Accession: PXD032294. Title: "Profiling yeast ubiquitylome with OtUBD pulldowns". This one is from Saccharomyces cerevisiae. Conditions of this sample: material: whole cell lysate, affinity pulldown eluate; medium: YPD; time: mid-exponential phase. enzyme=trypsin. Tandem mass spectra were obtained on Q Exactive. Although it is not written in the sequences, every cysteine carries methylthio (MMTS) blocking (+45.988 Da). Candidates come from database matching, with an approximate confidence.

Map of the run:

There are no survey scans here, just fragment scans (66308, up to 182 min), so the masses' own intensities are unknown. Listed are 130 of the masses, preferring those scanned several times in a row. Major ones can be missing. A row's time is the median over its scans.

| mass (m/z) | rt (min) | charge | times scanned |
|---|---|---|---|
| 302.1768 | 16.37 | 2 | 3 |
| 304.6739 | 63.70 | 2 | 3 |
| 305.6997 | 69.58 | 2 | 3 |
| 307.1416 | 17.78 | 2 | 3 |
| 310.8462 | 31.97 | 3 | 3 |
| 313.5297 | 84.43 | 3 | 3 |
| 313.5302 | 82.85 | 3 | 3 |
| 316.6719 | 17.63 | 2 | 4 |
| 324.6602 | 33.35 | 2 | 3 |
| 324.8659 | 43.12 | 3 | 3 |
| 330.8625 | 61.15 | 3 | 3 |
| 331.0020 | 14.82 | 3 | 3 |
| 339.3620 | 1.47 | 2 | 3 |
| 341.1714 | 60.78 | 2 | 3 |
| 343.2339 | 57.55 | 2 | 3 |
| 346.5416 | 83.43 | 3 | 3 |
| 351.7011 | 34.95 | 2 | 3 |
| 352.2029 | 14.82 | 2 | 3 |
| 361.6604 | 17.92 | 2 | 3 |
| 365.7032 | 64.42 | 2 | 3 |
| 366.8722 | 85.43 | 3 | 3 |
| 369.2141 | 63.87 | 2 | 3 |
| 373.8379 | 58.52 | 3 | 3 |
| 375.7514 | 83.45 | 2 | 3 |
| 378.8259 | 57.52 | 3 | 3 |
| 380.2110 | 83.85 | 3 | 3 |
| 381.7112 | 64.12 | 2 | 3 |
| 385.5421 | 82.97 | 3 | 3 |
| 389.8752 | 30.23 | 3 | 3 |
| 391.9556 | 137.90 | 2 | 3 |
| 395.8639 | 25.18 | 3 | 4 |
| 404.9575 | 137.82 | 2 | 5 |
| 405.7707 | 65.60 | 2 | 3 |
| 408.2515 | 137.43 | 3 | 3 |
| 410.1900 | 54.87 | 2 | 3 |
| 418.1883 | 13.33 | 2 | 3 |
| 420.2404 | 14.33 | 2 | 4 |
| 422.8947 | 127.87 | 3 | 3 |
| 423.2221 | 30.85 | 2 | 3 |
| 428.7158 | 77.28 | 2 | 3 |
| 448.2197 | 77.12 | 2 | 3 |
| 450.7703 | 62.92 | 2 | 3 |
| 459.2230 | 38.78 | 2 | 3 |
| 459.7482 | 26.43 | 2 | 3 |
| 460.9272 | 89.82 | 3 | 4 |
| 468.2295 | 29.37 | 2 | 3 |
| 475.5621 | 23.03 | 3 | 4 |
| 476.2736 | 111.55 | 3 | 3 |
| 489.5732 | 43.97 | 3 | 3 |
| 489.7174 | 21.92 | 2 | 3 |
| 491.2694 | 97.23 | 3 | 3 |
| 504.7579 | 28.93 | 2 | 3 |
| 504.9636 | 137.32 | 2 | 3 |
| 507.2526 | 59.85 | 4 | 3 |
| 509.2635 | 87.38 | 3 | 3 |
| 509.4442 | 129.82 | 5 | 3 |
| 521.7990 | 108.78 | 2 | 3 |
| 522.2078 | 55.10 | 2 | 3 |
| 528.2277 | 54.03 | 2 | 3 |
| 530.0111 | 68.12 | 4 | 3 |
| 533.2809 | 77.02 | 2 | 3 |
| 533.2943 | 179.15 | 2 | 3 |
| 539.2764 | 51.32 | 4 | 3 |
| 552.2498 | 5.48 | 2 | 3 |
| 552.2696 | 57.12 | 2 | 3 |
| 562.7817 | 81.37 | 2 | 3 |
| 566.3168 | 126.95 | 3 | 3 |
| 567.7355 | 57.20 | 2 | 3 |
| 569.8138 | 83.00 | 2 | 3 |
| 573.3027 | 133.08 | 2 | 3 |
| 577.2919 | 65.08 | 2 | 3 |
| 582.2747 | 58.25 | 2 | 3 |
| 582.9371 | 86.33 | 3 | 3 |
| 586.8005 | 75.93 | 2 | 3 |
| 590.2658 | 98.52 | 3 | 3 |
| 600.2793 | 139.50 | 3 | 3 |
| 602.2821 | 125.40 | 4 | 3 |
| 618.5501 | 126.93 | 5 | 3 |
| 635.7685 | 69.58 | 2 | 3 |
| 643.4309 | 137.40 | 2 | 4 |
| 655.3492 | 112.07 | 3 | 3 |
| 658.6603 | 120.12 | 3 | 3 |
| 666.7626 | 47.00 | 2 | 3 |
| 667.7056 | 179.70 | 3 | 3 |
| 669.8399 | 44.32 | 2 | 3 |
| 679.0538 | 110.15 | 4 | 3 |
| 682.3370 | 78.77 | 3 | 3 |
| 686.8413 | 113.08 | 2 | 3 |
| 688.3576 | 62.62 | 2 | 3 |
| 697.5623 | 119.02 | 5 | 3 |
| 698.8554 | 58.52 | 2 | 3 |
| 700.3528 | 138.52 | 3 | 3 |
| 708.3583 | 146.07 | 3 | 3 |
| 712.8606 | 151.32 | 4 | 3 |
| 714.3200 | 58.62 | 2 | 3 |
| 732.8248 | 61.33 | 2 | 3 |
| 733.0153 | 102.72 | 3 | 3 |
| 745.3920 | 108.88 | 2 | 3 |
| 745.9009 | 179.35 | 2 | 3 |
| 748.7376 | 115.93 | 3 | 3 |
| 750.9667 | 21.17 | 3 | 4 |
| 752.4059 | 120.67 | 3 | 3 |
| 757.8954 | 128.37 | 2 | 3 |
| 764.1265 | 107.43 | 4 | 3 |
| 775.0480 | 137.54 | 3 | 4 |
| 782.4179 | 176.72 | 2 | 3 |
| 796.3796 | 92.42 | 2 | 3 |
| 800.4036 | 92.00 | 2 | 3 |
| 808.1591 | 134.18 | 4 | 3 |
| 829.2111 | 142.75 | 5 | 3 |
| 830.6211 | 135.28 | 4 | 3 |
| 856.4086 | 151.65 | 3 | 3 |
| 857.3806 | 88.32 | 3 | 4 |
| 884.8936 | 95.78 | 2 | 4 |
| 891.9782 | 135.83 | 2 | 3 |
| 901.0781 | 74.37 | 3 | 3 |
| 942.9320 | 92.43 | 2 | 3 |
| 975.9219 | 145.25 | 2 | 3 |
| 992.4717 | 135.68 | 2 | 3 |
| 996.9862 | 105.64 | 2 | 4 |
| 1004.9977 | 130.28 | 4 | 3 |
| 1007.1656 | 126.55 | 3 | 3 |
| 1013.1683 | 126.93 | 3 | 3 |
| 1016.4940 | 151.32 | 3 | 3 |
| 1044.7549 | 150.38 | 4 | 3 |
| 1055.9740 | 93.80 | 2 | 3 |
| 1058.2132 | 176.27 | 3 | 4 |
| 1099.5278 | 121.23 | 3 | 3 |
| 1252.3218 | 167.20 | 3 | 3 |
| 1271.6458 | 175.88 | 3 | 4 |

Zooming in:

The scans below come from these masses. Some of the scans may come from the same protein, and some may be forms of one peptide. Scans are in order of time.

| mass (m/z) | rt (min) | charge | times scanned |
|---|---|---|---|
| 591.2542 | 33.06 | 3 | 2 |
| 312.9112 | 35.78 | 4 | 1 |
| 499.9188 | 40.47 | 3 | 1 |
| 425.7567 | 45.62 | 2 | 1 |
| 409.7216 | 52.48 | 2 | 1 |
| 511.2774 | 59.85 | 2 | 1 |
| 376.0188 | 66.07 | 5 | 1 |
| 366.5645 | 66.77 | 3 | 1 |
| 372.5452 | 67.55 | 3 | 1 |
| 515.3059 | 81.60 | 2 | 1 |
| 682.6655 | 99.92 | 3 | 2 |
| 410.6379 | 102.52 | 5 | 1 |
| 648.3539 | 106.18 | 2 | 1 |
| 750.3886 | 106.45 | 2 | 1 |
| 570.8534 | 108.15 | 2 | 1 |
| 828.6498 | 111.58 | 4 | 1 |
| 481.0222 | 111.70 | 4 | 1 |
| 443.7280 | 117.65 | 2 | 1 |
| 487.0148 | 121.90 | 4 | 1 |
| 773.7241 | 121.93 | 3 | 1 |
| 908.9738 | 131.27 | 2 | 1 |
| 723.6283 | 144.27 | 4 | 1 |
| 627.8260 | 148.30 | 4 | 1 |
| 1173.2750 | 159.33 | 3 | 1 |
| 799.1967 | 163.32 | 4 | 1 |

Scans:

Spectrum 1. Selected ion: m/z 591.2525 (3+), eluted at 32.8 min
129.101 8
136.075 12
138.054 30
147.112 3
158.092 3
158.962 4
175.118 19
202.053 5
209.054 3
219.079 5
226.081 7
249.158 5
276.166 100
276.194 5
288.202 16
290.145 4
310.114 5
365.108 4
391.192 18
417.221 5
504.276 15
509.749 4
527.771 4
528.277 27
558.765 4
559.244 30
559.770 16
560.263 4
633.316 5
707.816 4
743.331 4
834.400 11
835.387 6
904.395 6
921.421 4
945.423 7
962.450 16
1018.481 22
Assignments: no ion series assigned
Shortlist: unassigned

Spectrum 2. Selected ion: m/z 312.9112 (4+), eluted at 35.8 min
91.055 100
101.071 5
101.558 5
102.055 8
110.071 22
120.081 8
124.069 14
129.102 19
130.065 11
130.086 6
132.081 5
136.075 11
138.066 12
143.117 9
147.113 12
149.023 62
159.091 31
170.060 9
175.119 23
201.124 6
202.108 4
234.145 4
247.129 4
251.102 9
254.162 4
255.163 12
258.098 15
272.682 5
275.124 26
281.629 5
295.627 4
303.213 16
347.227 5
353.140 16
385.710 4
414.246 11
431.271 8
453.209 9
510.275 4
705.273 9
Assignments: 175.12 y(1)+, 303.21 y(2)+, 431.27 y(3)+, 272.68 y(4)++, 275.12 b(2)+, 138.07 b(2)++, 295.63 b(4)++, 705.27 b(5)+, 353.14 b(5)++, 414.25 y(3)-NH3+, 385.71 y(6)-H2O++, 247.13 a(2)+, 101.07 imm(Q), 102.06 imm(E), 110.07 imm(H), 159.09 imm(W)
Shortlist:
1) HHWEDLQKR: 99%
Protein: 26S proteasome regulatory subunit RPN5 (RPN5, Q12250)

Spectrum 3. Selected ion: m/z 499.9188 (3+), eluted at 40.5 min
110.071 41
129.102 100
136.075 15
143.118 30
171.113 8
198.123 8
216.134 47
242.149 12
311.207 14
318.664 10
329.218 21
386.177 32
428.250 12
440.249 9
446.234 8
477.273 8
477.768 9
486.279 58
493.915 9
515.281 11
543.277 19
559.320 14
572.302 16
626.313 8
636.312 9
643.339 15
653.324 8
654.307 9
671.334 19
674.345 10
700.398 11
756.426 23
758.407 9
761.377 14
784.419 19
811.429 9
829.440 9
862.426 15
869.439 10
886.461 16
Assignments: 446.23 y(4)+, 559.32 y(5)+, 674.35 y(6)+, 761.38 y(7)+, 862.43 y(8)+, 386.18 b(3)+, 318.66 b(5)++, 493.92 p-H2O+++, 110.07 imm(H)
Shortlist:
1) RNDIHTSDLSSPR: 99%
Protein: DNA replication licensing factor MCM4 (MCM4, P30665)

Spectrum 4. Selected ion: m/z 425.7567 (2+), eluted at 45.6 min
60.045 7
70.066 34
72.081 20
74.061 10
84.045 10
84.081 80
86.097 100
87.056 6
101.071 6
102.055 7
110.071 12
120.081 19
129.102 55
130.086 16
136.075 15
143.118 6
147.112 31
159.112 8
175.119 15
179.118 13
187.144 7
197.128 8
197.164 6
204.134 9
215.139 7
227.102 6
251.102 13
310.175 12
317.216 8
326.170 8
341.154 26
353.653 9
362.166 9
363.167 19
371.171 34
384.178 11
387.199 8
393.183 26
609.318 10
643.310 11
Assignments: 147.11 y(1)+, 204.13 y(2)+, 317.22 y(3)+, 609.32 y(5)+, 129.10 y(1)-H2O+, 130.09 y(1)-NH3+, 84.05 imm(E-H2O), 84.08 imm(K-NH3), 86.10 imm(L/I), 102.06 imm(E), 136.08 imm(Y)
Shortlist:
1) KIYEIGK: 85%
2) none of these: 15%
Protein: Mitofusin FZO1 (FZO1, P38297)

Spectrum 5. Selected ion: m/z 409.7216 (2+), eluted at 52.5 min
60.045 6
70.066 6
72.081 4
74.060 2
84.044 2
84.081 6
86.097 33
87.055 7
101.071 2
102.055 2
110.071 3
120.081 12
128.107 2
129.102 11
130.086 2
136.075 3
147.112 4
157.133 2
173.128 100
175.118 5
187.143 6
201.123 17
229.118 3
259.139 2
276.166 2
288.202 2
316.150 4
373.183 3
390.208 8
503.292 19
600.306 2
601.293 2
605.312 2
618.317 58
Assignments: 175.12 y(1)+, 276.17 y(2)+, 390.21 y(3)+, 503.29 y(4)+, 618.32 y(5)+, 201.12 b(2)+, 316.15 b(3)+, 259.14 y(2)-NH3+, 373.18 y(3)-NH3+, 600.31 y(5)-H2O+, 601.29 y(5)-NH3+, 60.05 a(1)+, 173.13 a(2)+, 229.12 int LD, 74.06 imm(T), 86.10 imm(L/I), 87.06 imm(N)
Shortlist:
1) SLDLNTR: 99%
Protein: 26S proteasome regulatory subunit RPN5 (RPN5, Q12250)

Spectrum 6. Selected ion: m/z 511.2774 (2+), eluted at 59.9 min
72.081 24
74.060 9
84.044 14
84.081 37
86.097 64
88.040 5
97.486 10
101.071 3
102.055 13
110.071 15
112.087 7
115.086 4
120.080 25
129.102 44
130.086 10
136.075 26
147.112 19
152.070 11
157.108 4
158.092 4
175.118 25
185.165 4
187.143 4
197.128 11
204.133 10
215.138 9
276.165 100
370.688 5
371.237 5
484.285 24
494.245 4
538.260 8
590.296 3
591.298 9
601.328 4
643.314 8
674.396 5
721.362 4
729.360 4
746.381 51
Assignments: 175.12 y(1)+, 276.17 y(2)+, 538.26 y(4)+, 484.29 b(4)+, 746.38 b(6)+, 157.11 y(1)-H2O+, 158.09 y(1)-NH3+, 729.36 b(6)-NH3+, 72.08 imm(V), 74.06 imm(T), 86.10 imm(L/I), 88.04 imm(D), 112.09 imm(R-NH3), 120.08 imm(F)
Shortlist:
1) RIVDFDTR: 80%
2) none of these: 20%
Protein: DNA replication licensing factor MCM4 (MCM4, P30665), if the peptide is right

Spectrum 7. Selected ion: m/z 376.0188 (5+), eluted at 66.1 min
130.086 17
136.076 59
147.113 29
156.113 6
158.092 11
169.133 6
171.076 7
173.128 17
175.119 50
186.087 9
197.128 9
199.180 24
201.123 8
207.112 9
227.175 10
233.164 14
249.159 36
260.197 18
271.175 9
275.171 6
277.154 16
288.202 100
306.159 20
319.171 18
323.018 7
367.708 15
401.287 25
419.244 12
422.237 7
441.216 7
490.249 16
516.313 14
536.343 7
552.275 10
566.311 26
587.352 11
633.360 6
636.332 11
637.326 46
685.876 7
Assignments: 175.12 y(1)+, 288.20 y(2)+, 401.29 y(3)+, 277.15 b(2)+, 633.36 b(5)+, 158.09 y(1)-NH3+, 271.18 y(2)-NH3+, 685.88 b(12)-H2O++, 249.16 a(2)+, 173.13 int SL-CO, 199.18 int LL-CO, 201.12 int SL, 227.18 int LL, 136.08 imm(Y)
Shortlist:
1) IYIKDDKRPASTSLLR: 90%
Protein: Mitofusin FZO1 (FZO1, P38297)

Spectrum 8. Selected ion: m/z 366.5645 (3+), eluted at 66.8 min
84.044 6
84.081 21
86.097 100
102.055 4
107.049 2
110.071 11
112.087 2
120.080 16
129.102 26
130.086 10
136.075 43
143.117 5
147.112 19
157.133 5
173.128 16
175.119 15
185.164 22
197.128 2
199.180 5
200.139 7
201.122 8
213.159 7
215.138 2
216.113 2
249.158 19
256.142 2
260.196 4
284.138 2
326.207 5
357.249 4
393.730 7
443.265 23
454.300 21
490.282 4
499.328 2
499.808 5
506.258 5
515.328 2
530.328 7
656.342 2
Assignments: 175.12 y(1)+, 393.73 y(7)++, 443.27 y(8)++, 499.81 y(9)++, 213.16 b(2)+, 656.34 y(6)-NH3+, 185.16 a(2)+, 84.04 imm(E-H2O), 86.10 imm(L/I), 102.06 imm(E), 112.09 imm(R-NH3)
Shortlist:
1) VIVLGEGVRR: 90%
Protein: DNA replication licensing factor MCM4 (MCM4, P30665)

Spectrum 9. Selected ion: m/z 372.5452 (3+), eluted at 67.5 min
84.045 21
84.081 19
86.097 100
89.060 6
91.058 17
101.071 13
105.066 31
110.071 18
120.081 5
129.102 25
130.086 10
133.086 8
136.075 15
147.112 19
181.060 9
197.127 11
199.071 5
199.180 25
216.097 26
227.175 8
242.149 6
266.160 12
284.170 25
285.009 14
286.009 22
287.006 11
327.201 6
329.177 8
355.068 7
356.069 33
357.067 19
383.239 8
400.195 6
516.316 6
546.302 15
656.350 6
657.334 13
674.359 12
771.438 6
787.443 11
Assignments: 147.11 y(1)+, 284.17 y(2)+, 383.24 y(3)+, 546.30 y(4)+, 674.36 y(5)+, 787.44 y(6)+, 216.10 b(2)+, 329.18 b(3)+, 129.10 y(1)-H2O+, 130.09 y(1)-NH3+, 266.16 y(2)-H2O+, 657.33 y(5)-NH3+, 199.07 b(2)-NH3+, 199.18 int IL-CO, 227.18 int IL, 242.15 int QI, 400.20 int YVH, 84.05 imm(Q-NH3), 84.08 imm(K-NH3), 86.10 imm(L/I), 101.07 imm(Q), 110.07 imm(H), 136.08 imm(Y)
Shortlist:
1) SQILQYVHK: 99%
Protein: DNA replication licensing factor MCM4 (MCM4, P30665)

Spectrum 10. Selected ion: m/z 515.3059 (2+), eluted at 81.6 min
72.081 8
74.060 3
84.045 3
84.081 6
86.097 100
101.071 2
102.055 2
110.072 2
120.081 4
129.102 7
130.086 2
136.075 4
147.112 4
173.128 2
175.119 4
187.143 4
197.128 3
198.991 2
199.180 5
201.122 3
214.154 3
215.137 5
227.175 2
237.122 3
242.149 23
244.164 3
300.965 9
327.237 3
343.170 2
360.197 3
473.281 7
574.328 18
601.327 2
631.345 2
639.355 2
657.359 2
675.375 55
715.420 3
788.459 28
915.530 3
Assignments: 175.12 y(1)+, 360.20 y(3)+, 473.28 y(4)+, 574.33 y(5)+, 675.38 y(6)+, 788.46 y(7)+, 242.15 b(3)+, 343.17 y(3)-NH3+, 657.36 y(6)-H2O+, 101.07 a(2)+, 214.15 a(3)+, 187.14 int IT-CO, 197.13 int IT-H2O, 199.18 int II-CO, 215.14 int IT, 227.18 int II, 74.06 imm(T), 86.10 imm(L/I)
Shortlist:
1) AGIITTLNAR: 99%
Protein: DNA replication licensing factor MCM4 (MCM4, P30665)

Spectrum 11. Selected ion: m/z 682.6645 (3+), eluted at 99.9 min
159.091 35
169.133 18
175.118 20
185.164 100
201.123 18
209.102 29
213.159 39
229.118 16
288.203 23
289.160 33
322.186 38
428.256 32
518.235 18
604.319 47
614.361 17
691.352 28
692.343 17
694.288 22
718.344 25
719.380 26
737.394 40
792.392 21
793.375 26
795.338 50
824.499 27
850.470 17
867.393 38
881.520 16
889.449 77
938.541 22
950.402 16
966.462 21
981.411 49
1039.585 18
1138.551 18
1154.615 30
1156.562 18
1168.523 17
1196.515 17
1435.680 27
Assignments: 175.12 y(1)+, 289.16 y(2)+, 518.24 y(4)+, 795.34 y(6)+, 981.41 y(7)+, 1196.52 y(9)+, 209.10 b(2)+, 322.19 b(3)+, 737.39 b(7)+, 850.47 b(8)+, 719.38 b(7)-H2O+, 159.09 imm(W)
Shortlist:
1) AHLISSQLSQWNYNN[+0.9840]NR: 65%
2) AHLISSQLSQWNYN[+0.9840]NNR: 20%
3) AHLISSQLSQWNYNNN[+0.9840]R: 10%
Same sequence; the site is what is uncertain.
Protein: Mitofusin FZO1 (FZO1, P38297)

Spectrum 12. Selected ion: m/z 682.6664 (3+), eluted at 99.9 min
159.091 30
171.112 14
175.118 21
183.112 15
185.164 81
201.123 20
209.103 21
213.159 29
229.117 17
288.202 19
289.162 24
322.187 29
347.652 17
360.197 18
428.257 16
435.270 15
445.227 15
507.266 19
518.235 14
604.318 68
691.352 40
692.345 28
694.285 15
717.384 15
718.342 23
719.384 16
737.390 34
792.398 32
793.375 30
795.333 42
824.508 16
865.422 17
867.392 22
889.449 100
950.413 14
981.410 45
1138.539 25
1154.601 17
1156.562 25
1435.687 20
Assignments: 175.12 y(1)+, 289.16 y(2)+, 518.24 y(4)+, 795.33 y(6)+, 981.41 y(7)+, 209.10 b(2)+, 322.19 b(3)+, 435.27 b(4)+, 737.39 b(7)+, 719.38 b(7)-H2O+, 360.20 b(7)-H2O++, 159.09 imm(W)
Shortlist:
1) AHLISSQLSQWNYNN[+0.9840]NR: 65%
2) AHLISSQLSQWNYN[+0.9840]NNR: 20%
3) AHLISSQLSQWNYNNN[+0.9840]R: 10%
Same sequence; the site is what is uncertain.
Protein: Mitofusin FZO1 (FZO1, P38297)

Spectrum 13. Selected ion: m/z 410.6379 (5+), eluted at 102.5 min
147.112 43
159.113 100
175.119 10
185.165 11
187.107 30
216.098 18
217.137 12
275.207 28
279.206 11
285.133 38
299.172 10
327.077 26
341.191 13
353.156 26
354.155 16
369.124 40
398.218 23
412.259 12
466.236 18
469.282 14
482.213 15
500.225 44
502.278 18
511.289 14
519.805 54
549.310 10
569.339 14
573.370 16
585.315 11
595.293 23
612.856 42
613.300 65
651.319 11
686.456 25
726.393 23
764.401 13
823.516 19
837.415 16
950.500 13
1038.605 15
Assignments: 147.11 y(1)+, 275.21 y(2)+, 573.37 y(5)+, 686.46 y(6)+, 823.52 y(7)+, 412.26 y(7)++, 469.28 y(8)++, 1038.61 y(9)+, 519.81 y(9)++, 569.34 y(10)++, 612.86 y(11)++, 398.22 b(3)+, 726.39 b(6)+, 511.29 y(9)-NH3++, 595.29 b(5)-H2O+, 159.11 int VS-CO, 187.11 int VS, 216.10 int SQ, 285.13 int FH, 299.17 int LNA, 353.16 int HSQ, 466.24 int HSQI, 500.23 int FHSQ
Shortlist:
1) LFHSQIVSVTNHLNALKK: 99%
Protein: Mitofusin FZO1 (FZO1, P38297)

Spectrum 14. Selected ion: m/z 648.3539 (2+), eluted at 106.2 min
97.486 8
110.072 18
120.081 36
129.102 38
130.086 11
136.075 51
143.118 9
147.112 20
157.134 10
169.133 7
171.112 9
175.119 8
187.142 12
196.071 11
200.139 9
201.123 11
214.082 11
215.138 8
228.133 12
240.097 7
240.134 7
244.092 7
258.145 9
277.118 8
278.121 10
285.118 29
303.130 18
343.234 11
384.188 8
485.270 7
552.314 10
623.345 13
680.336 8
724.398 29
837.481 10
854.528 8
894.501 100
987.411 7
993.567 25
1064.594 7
Assignments: 175.12 y(1)+, 552.31 y(4)+, 623.35 y(5)+, 724.40 y(6)+, 837.48 y(7)+, 894.50 y(8)+, 993.57 y(9)+, 303.13 b(4)+, 214.08 b(3)-H2O+, 285.12 b(4)-H2O+, 384.19 b(5)-H2O+, 143.12 int AV-CO, 171.11 int AV, 187.14 int LT-CO, 215.14 int LT, 228.13 int AVG, 240.13 int SAV-H2O, 258.15 int SAV, 136.08 imm(Y)
Shortlist:
1) GSSAVGLTAYITR: 99%
Protein: DNA replication licensing factor MCM4 (MCM4, P30665)

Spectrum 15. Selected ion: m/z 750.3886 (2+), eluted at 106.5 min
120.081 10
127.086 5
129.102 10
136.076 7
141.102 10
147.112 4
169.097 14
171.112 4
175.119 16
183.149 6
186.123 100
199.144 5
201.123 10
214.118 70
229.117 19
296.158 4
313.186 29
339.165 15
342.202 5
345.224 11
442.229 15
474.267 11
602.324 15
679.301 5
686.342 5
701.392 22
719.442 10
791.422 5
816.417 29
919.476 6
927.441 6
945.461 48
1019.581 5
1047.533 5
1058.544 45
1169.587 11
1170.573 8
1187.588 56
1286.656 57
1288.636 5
Assignments: 175.12 y(1)+, 345.22 y(3)+, 474.27 y(4)+, 602.32 y(5)+, 701.39 y(6)+, 816.42 y(7)+, 945.46 y(8)+, 1058.54 y(9)+, 1187.59 y(10)+, 1286.66 y(11)+, 214.12 b(2)+, 313.19 b(3)+, 442.23 b(4)+, 1169.59 y(10)-H2O+, 296.16 b(3)-NH3+, 186.12 a(2)+, 171.11 int AV, 199.14 int VV, 201.12 int VE-CO, 229.12 int VE, 342.20 int VEL
Shortlist:
1) NVVELEDVQEAVR: 99%
Protein: DNA replication licensing factor MCM4 (MCM4, P30665)

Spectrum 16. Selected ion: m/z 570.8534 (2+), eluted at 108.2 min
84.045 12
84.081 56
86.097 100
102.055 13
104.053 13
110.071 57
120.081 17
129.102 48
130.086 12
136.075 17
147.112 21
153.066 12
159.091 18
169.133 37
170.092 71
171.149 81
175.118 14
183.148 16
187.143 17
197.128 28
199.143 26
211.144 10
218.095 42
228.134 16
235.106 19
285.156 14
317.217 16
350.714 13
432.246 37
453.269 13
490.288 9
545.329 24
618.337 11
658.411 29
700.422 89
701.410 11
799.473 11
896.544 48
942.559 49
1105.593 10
Assignments: 147.11 y(1)+, 317.22 y(3)+, 432.25 y(4)+, 545.33 y(5)+, 658.41 y(6)+, 942.56 y(9)+, 199.14 b(2)+, 129.10 y(1)-H2O+, 130.09 y(1)-NH3+, 171.15 a(2)+, 285.16 int GNI, 84.08 imm(K-NH3), 86.10 imm(L/I)
Shortlist:
1) VVGNIILN[+0.9840]GIK: 99%
Protein: Mitofusin FZO1 (FZO1, P38297)

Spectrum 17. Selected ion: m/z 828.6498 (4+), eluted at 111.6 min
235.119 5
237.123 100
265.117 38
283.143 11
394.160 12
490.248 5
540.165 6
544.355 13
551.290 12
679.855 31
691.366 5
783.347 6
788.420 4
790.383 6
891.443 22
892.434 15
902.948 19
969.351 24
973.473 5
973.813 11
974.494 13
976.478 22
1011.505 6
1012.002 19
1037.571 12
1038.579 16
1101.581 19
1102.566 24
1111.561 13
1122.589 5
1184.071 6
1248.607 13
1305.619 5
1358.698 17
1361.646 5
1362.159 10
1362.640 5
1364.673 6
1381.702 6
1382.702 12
Assignments: 544.36 y(4)+, 788.42 y(6)+, 974.49 y(7)+, 1111.56 y(8)+, 1248.61 y(9)+, 902.95 y(15)++, 976.48 y(16)++, 1012.00 y(17)++, 1361.65 y(23)++, 973.47 y(25)+++, 265.12 b(2)+, 394.16 b(3)+, 1358.70 y(10)-H2O+, 679.86 y(10)-H2O++, 237.12 a(2)+, 973.81 y(25)+++ isotope, 1362.16 y(23)++ isotope
Shortlist:
1) TYEPVLNEDDLAFGGEANKHHWEDLQKR: 90%
Protein: 26S proteasome regulatory subunit RPN5 (RPN5, Q12250)

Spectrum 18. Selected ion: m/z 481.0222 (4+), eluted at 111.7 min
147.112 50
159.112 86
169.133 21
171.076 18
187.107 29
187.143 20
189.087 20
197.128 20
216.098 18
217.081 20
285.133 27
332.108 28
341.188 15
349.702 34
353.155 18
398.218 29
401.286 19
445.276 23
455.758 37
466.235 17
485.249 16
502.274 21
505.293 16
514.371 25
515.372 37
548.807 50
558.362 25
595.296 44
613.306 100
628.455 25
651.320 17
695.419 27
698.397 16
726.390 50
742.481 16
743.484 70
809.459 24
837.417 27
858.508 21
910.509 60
Relative to scan 13, this peptide measures about 128.09 Da lighter. The peaks in common include scan 13's b(3)+, b(6)+ and y(1)+. Moved by the same mass, divided by the ion's charge: scan 13's y(5)+ to 445.28 (y(4)+ here), y(6)+ to 558.36 (y(5)+ here), y(7)+ to 695.42 (y(6)+ here), y(9)+ to 910.51 (y(8)+ here), y(9)++ to 455.76 (y(8)++ here).
Assignments: 147.11 y(1)+, 445.28 y(4)+, 558.36 y(5)+, 695.42 y(6)+, 809.46 y(7)+, 910.51 y(8)+, 455.76 y(8)++, 505.29 y(9)++, 548.81 y(10)++, 398.22 b(3)+, 485.25 b(4)+, 613.31 b(5)+, 726.39 b(6)+, 595.30 b(5)-H2O+, 698.40 a(6)+, 159.11 int VS-CO, 187.11 int VS, 216.10 int SQ, 285.13 int FH, 353.16 int HSQ
Shortlist:
1) LFHSQIVSVTNHLNALK: 99%
Protein: Mitofusin FZO1 (FZO1, P38297)
Likely interfering peptide: TDDLLLIR/2 at m/z 479.78, with 217.08 b(2)+, 332.11 b(3)+, 401.29 y(3)+, 514.37 y(4)+, 742.48 y(6)+

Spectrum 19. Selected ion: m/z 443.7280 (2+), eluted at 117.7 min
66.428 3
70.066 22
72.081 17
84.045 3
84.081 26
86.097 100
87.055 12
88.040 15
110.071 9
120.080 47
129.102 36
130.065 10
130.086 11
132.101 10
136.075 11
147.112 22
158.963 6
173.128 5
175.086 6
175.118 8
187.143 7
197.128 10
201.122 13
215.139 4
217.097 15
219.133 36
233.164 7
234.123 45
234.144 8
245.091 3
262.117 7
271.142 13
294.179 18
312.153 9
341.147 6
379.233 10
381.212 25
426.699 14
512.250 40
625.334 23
Assignments: 147.11 y(1)+, 294.18 y(2)+, 381.21 y(3)+, 512.25 y(4)+, 625.33 y(5)+, 262.12 b(2)+, 129.10 y(1)-H2O+, 130.09 y(1)-NH3+, 245.09 b(2)-NH3+, 87.06 a(1)+, 234.12 a(2)+, 84.08 imm(K-NH3), 86.10 imm(L/I), 120.08 imm(F)
Shortlist:
1) NFLMSFK: 99%
Protein: DNA replication licensing factor MCM4 (MCM4, P30665)

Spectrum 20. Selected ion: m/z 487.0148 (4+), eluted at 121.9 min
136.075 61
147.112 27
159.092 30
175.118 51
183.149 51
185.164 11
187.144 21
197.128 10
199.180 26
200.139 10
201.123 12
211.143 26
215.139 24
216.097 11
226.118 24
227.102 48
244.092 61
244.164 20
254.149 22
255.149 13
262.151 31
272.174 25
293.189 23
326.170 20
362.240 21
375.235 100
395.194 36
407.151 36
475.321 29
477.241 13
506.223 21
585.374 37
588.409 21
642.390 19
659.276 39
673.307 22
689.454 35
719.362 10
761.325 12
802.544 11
Assignments: 147.11 y(1)+, 362.24 y(3)+, 475.32 y(4)+, 588.41 y(5)+, 689.45 y(6)+, 802.54 y(7)+, 659.28 b(5)+, 226.12 b(2)-NH3+, 159.09 imm(W)
Shortlist:
1) NKWDDLNEQLTLLSKK: 90%
Protein: 26S proteasome regulatory subunit RPN5 (RPN5, Q12250)

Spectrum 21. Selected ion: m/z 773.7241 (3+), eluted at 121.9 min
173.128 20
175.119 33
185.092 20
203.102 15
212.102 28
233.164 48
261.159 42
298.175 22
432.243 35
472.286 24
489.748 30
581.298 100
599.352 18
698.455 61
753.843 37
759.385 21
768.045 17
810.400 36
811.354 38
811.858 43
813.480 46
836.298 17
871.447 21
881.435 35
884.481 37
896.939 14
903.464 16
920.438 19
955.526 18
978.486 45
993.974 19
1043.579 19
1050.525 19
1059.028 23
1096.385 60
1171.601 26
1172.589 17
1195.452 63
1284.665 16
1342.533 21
Assignments: 175.12 y(1)+, 472.29 y(4)+, 698.46 y(6)+, 813.48 y(7)+, 871.45 y(15)++, 1059.03 y(18)++, 203.10 b(2)+, 753.84 b(13)++, 811.35 b(14)++, 920.44 y(16)-NH3++, 993.97 y(17)-NH3++, 1050.53 y(18)-NH3++, 185.09 b(2)-H2O+, 298.18 b(3)-H2O+, 768.05 p-NH3+++, 811.86 b(14)++ isotope
Shortlist:
1) TTLFDGEEGRREDDLLPSLR: 90%
Protein: Mitofusin FZO1 (FZO1, P38297)

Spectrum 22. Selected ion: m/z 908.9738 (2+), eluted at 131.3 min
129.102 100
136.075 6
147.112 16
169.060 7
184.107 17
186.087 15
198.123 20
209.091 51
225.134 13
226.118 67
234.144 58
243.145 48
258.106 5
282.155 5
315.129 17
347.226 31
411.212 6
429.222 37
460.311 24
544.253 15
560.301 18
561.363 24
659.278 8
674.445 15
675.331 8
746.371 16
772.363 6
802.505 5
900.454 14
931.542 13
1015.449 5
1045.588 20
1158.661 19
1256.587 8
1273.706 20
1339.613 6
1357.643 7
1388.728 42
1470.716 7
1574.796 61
Compared with scan 20, this peptide measures about 128.10 Da lighter. Shared peaks include that scan's b(5)+ and y(1)+. Shifted by that mass: scan 20's y(3)+ to 234.14 (y(2)+ here), y(4)+ to 347.23 (y(3)+ here), y(5)+ to 460.31 (y(4)+ here), y(6)+ to 561.36 (y(5)+ here), y(7)+ to 674.45 (y(6)+ here).
Assignments: 147.11 y(1)+, 234.14 y(2)+, 347.23 y(3)+, 460.31 y(4)+, 561.36 y(5)+, 674.45 y(6)+, 802.51 y(7)+, 931.54 y(8)+, 1045.59 y(9)+, 1158.66 y(10)+, 1273.71 y(11)+, 1388.73 y(12)+, 1574.80 y(13)+, 243.15 b(2)+, 429.22 b(3)+, 544.25 b(4)+, 659.28 b(5)+, 772.36 b(6)+, 1015.45 b(8)+, 1256.59 b(10)+, 1357.64 b(11)+, 1470.72 b(12)+, 129.10 y(1)-H2O+, 225.13 b(2)-H2O+, 226.12 b(2)-NH3+, 411.21 b(3)-H2O+, 1339.61 b(11)-H2O+, 900.45 p-NH3++, 258.11 int EQ
Shortlist:
1) NKWDDLNEQLTLLSK: 99%
Protein: 26S proteasome regulatory subunit RPN5 (RPN5, Q12250)

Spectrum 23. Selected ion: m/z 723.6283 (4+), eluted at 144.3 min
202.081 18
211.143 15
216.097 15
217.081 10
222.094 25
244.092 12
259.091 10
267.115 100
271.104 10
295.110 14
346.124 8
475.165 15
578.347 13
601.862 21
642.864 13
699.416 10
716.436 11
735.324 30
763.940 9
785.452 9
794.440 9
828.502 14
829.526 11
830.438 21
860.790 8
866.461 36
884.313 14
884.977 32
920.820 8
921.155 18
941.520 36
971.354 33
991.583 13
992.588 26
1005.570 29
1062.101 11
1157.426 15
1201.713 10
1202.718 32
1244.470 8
Assignments: 785.45 y(7)+, 578.35 y(10)++, 642.86 y(11)++, 699.42 y(12)++, 884.98 y(15)++, 941.52 y(16)++, 1005.57 y(17)++, 1062.10 y(18)++, 794.44 y(20)+++, 866.46 y(22)+++, 920.82 y(23)+++, 295.11 b(2)+, 267.12 a(2)+, 216.10 int NE-CO, 217.08 int SE, 244.09 int NE, 259.09 int EE, 346.12 int SEE, 475.17 int SEEE, 921.16 y(23)+++ isotope
Shortlist:
1) MYSEEEIKINEQLETLRPEILSAR: 90%
Protein: Mitofusin FZO1 (FZO1, P38297)

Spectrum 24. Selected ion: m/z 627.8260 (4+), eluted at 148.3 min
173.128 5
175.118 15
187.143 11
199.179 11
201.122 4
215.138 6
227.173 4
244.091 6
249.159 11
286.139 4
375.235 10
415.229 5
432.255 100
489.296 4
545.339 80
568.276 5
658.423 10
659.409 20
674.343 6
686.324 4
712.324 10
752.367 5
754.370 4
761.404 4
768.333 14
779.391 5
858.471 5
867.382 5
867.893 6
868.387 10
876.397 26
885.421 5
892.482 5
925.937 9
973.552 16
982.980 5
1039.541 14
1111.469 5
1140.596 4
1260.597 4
Assignments: 175.12 y(1)+, 375.24 y(3)+, 432.26 y(4)+, 545.34 y(5)+, 658.42 y(6)+, 885.42 b(7)+, 876.40 b(15)++, 925.94 b(16)++, 415.23 y(4)-NH3+, 568.28 b(5)-NH3+, 868.39 b(7)-NH3+, 867.89 b(15)-NH3++, 173.13 int SL-CO, 187.14 int IT-CO, 199.18 int LL-CO, 201.12 int SL, 215.14 int IT, 227.17 int LL, 244.09 int NE
Shortlist:
1) KVNENWNVEDGHITDVLLGSLR: 90%
Protein: Nucleoside transporter FUN26 (FUN26, P31381)

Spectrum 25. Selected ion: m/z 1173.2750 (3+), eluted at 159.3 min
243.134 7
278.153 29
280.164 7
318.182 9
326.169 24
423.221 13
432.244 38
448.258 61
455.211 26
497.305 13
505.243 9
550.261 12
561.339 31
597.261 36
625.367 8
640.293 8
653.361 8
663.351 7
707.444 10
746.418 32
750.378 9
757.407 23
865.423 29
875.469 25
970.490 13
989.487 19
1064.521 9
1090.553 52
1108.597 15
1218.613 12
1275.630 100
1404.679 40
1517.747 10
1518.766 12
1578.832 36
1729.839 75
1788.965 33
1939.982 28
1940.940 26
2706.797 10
Assignments: 278.15 y(2)+, 448.26 y(4)+, 561.34 y(5)+, 746.42 y(7)+, 875.47 y(8)+, 1090.55 y(10)+, 1218.61 y(11)+, 1275.63 y(12)+, 1404.68 y(13)+, 1517.75 y(14)+, 1729.84 y(16)+, 865.42 y(16)++, 1939.98 y(18)+, 970.49 y(18)++, 318.18 b(3)+, 1578.83 b(14)+, 1788.97 b(16)+, 550.26 b(5)-H2O+, 663.35 b(6)-H2O+, 750.38 b(7)-H2O+, 1064.52 b(9)-H2O+, 243.13 int IE, 326.17 int LPD, 423.22 int PLPD, 455.21 int PDIE, 640.29 int PDIEGQ
Shortlist:
1) GFLSYLSWQKPVTAPLPDIEGQTNEGQIGLMK: 90%
Protein: Mitofusin FZO1 (FZO1, P38297)

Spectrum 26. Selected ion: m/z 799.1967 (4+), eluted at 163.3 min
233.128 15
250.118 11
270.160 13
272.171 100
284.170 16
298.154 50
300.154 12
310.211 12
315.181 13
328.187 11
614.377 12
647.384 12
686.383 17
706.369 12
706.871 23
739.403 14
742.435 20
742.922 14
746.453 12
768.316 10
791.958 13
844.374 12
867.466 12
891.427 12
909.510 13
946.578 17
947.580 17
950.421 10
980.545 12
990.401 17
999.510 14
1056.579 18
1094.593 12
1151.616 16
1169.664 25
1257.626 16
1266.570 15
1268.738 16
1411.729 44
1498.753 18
Assignments: 284.17 y(2)+, 739.40 y(6)+, 867.47 y(7)+, 980.55 y(8)+, 1094.59 y(9)+, 1151.62 y(10)+, 1411.73 y(12)+, 706.37 y(12)++, 1498.75 y(13)+, 315.18 b(2)+, 791.96 b(13)++, 298.15 b(2)-NH3+, 310.21 int PVL, 647.38 int PVLSHI
Shortlist:
1) WKPVLSHIVYFLVLSPYGNLQNDLIHK: 90%
Protein: 26S proteasome regulatory subunit RPN5 (RPN5, Q12250)

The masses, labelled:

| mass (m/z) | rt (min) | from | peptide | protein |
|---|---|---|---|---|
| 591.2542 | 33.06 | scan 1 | no label | - |
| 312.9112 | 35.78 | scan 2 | HHWEDLQKR | RPN5 |
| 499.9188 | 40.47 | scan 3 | RNDIHTSDLSSPR | MCM4 |
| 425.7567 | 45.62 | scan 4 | KIYEIGK | FZO1 |
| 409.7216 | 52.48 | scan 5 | SLDLNTR | RPN5 |
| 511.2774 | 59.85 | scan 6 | RIVDFDTR (uncertain) | MCM4, if the peptide is right |
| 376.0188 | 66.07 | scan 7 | IYIKDDKRPASTSLLR | FZO1 |
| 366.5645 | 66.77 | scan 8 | VIVLGEGVRR | MCM4 |
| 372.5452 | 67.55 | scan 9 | SQILQYVHK | MCM4 |
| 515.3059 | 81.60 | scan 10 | AGIITTLNAR | MCM4 |
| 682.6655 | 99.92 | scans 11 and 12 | AHLISSQLSQWNYNN[+0.9840]NR (site uncertain) | FZO1 |
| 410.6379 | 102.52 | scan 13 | LFHSQIVSVTNHLNALKK | FZO1 |
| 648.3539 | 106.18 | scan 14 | GSSAVGLTAYITR | MCM4 |
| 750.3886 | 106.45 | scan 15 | NVVELEDVQEAVR | MCM4 |
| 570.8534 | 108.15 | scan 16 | VVGNIILN[+0.9840]GIK | FZO1 |
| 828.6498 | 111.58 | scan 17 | TYEPVLNEDDLAFGGEANKHHWEDLQKR | RPN5 |
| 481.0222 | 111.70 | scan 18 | LFHSQIVSVTNHLNALK | FZO1 |
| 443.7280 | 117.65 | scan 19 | NFLMSFK | MCM4 |
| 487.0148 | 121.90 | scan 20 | NKWDDLNEQLTLLSKK | RPN5 |
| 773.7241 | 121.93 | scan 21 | TTLFDGEEGRREDDLLPSLR | FZO1 |
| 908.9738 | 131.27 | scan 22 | NKWDDLNEQLTLLSK | RPN5 |
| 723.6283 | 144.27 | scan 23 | MYSEEEIKINEQLETLRPEILSAR | FZO1 |
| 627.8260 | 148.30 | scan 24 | KVNENWNVEDGHITDVLLGSLR | FUN26 |
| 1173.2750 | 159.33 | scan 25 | GFLSYLSWQKPVTAPLPDIEGQTNEGQIGLMK | FZO1 |
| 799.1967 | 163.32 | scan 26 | WKPVLSHIVYFLVLSPYGNLQNDLIHK | RPN5 |

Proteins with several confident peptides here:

- Scans 2, 5, 17, 20, 22 and 26: 6 peptides of 26S proteasome regulatory subunit RPN5 (RPN5, Q12250). These scans cover residues 70-85, 109-115, 257-283 and 317-344 of its 445 residues.
- Scans 3, 8, 9, 10, 14, 15 and 19: 7 peptides of DNA replication licensing factor MCM4 (MCM4, P30665). These scans cover residues 135-147, 196-202, 575-583, 595-607, 659-668, 815-827 and 916-925 of its 933 residues. Scan 6 may belong here too.
- Scans 4, 7, 11, 12, 13, 16, 18, 21, 23 and 25: 9 peptides of Mitofusin FZO1 (FZO1, P38297). These scans cover residues 55-74, 80-96, 164-181, 288-303, 489-512, 597-603, 649-680 and 717-727 of its 855 residues.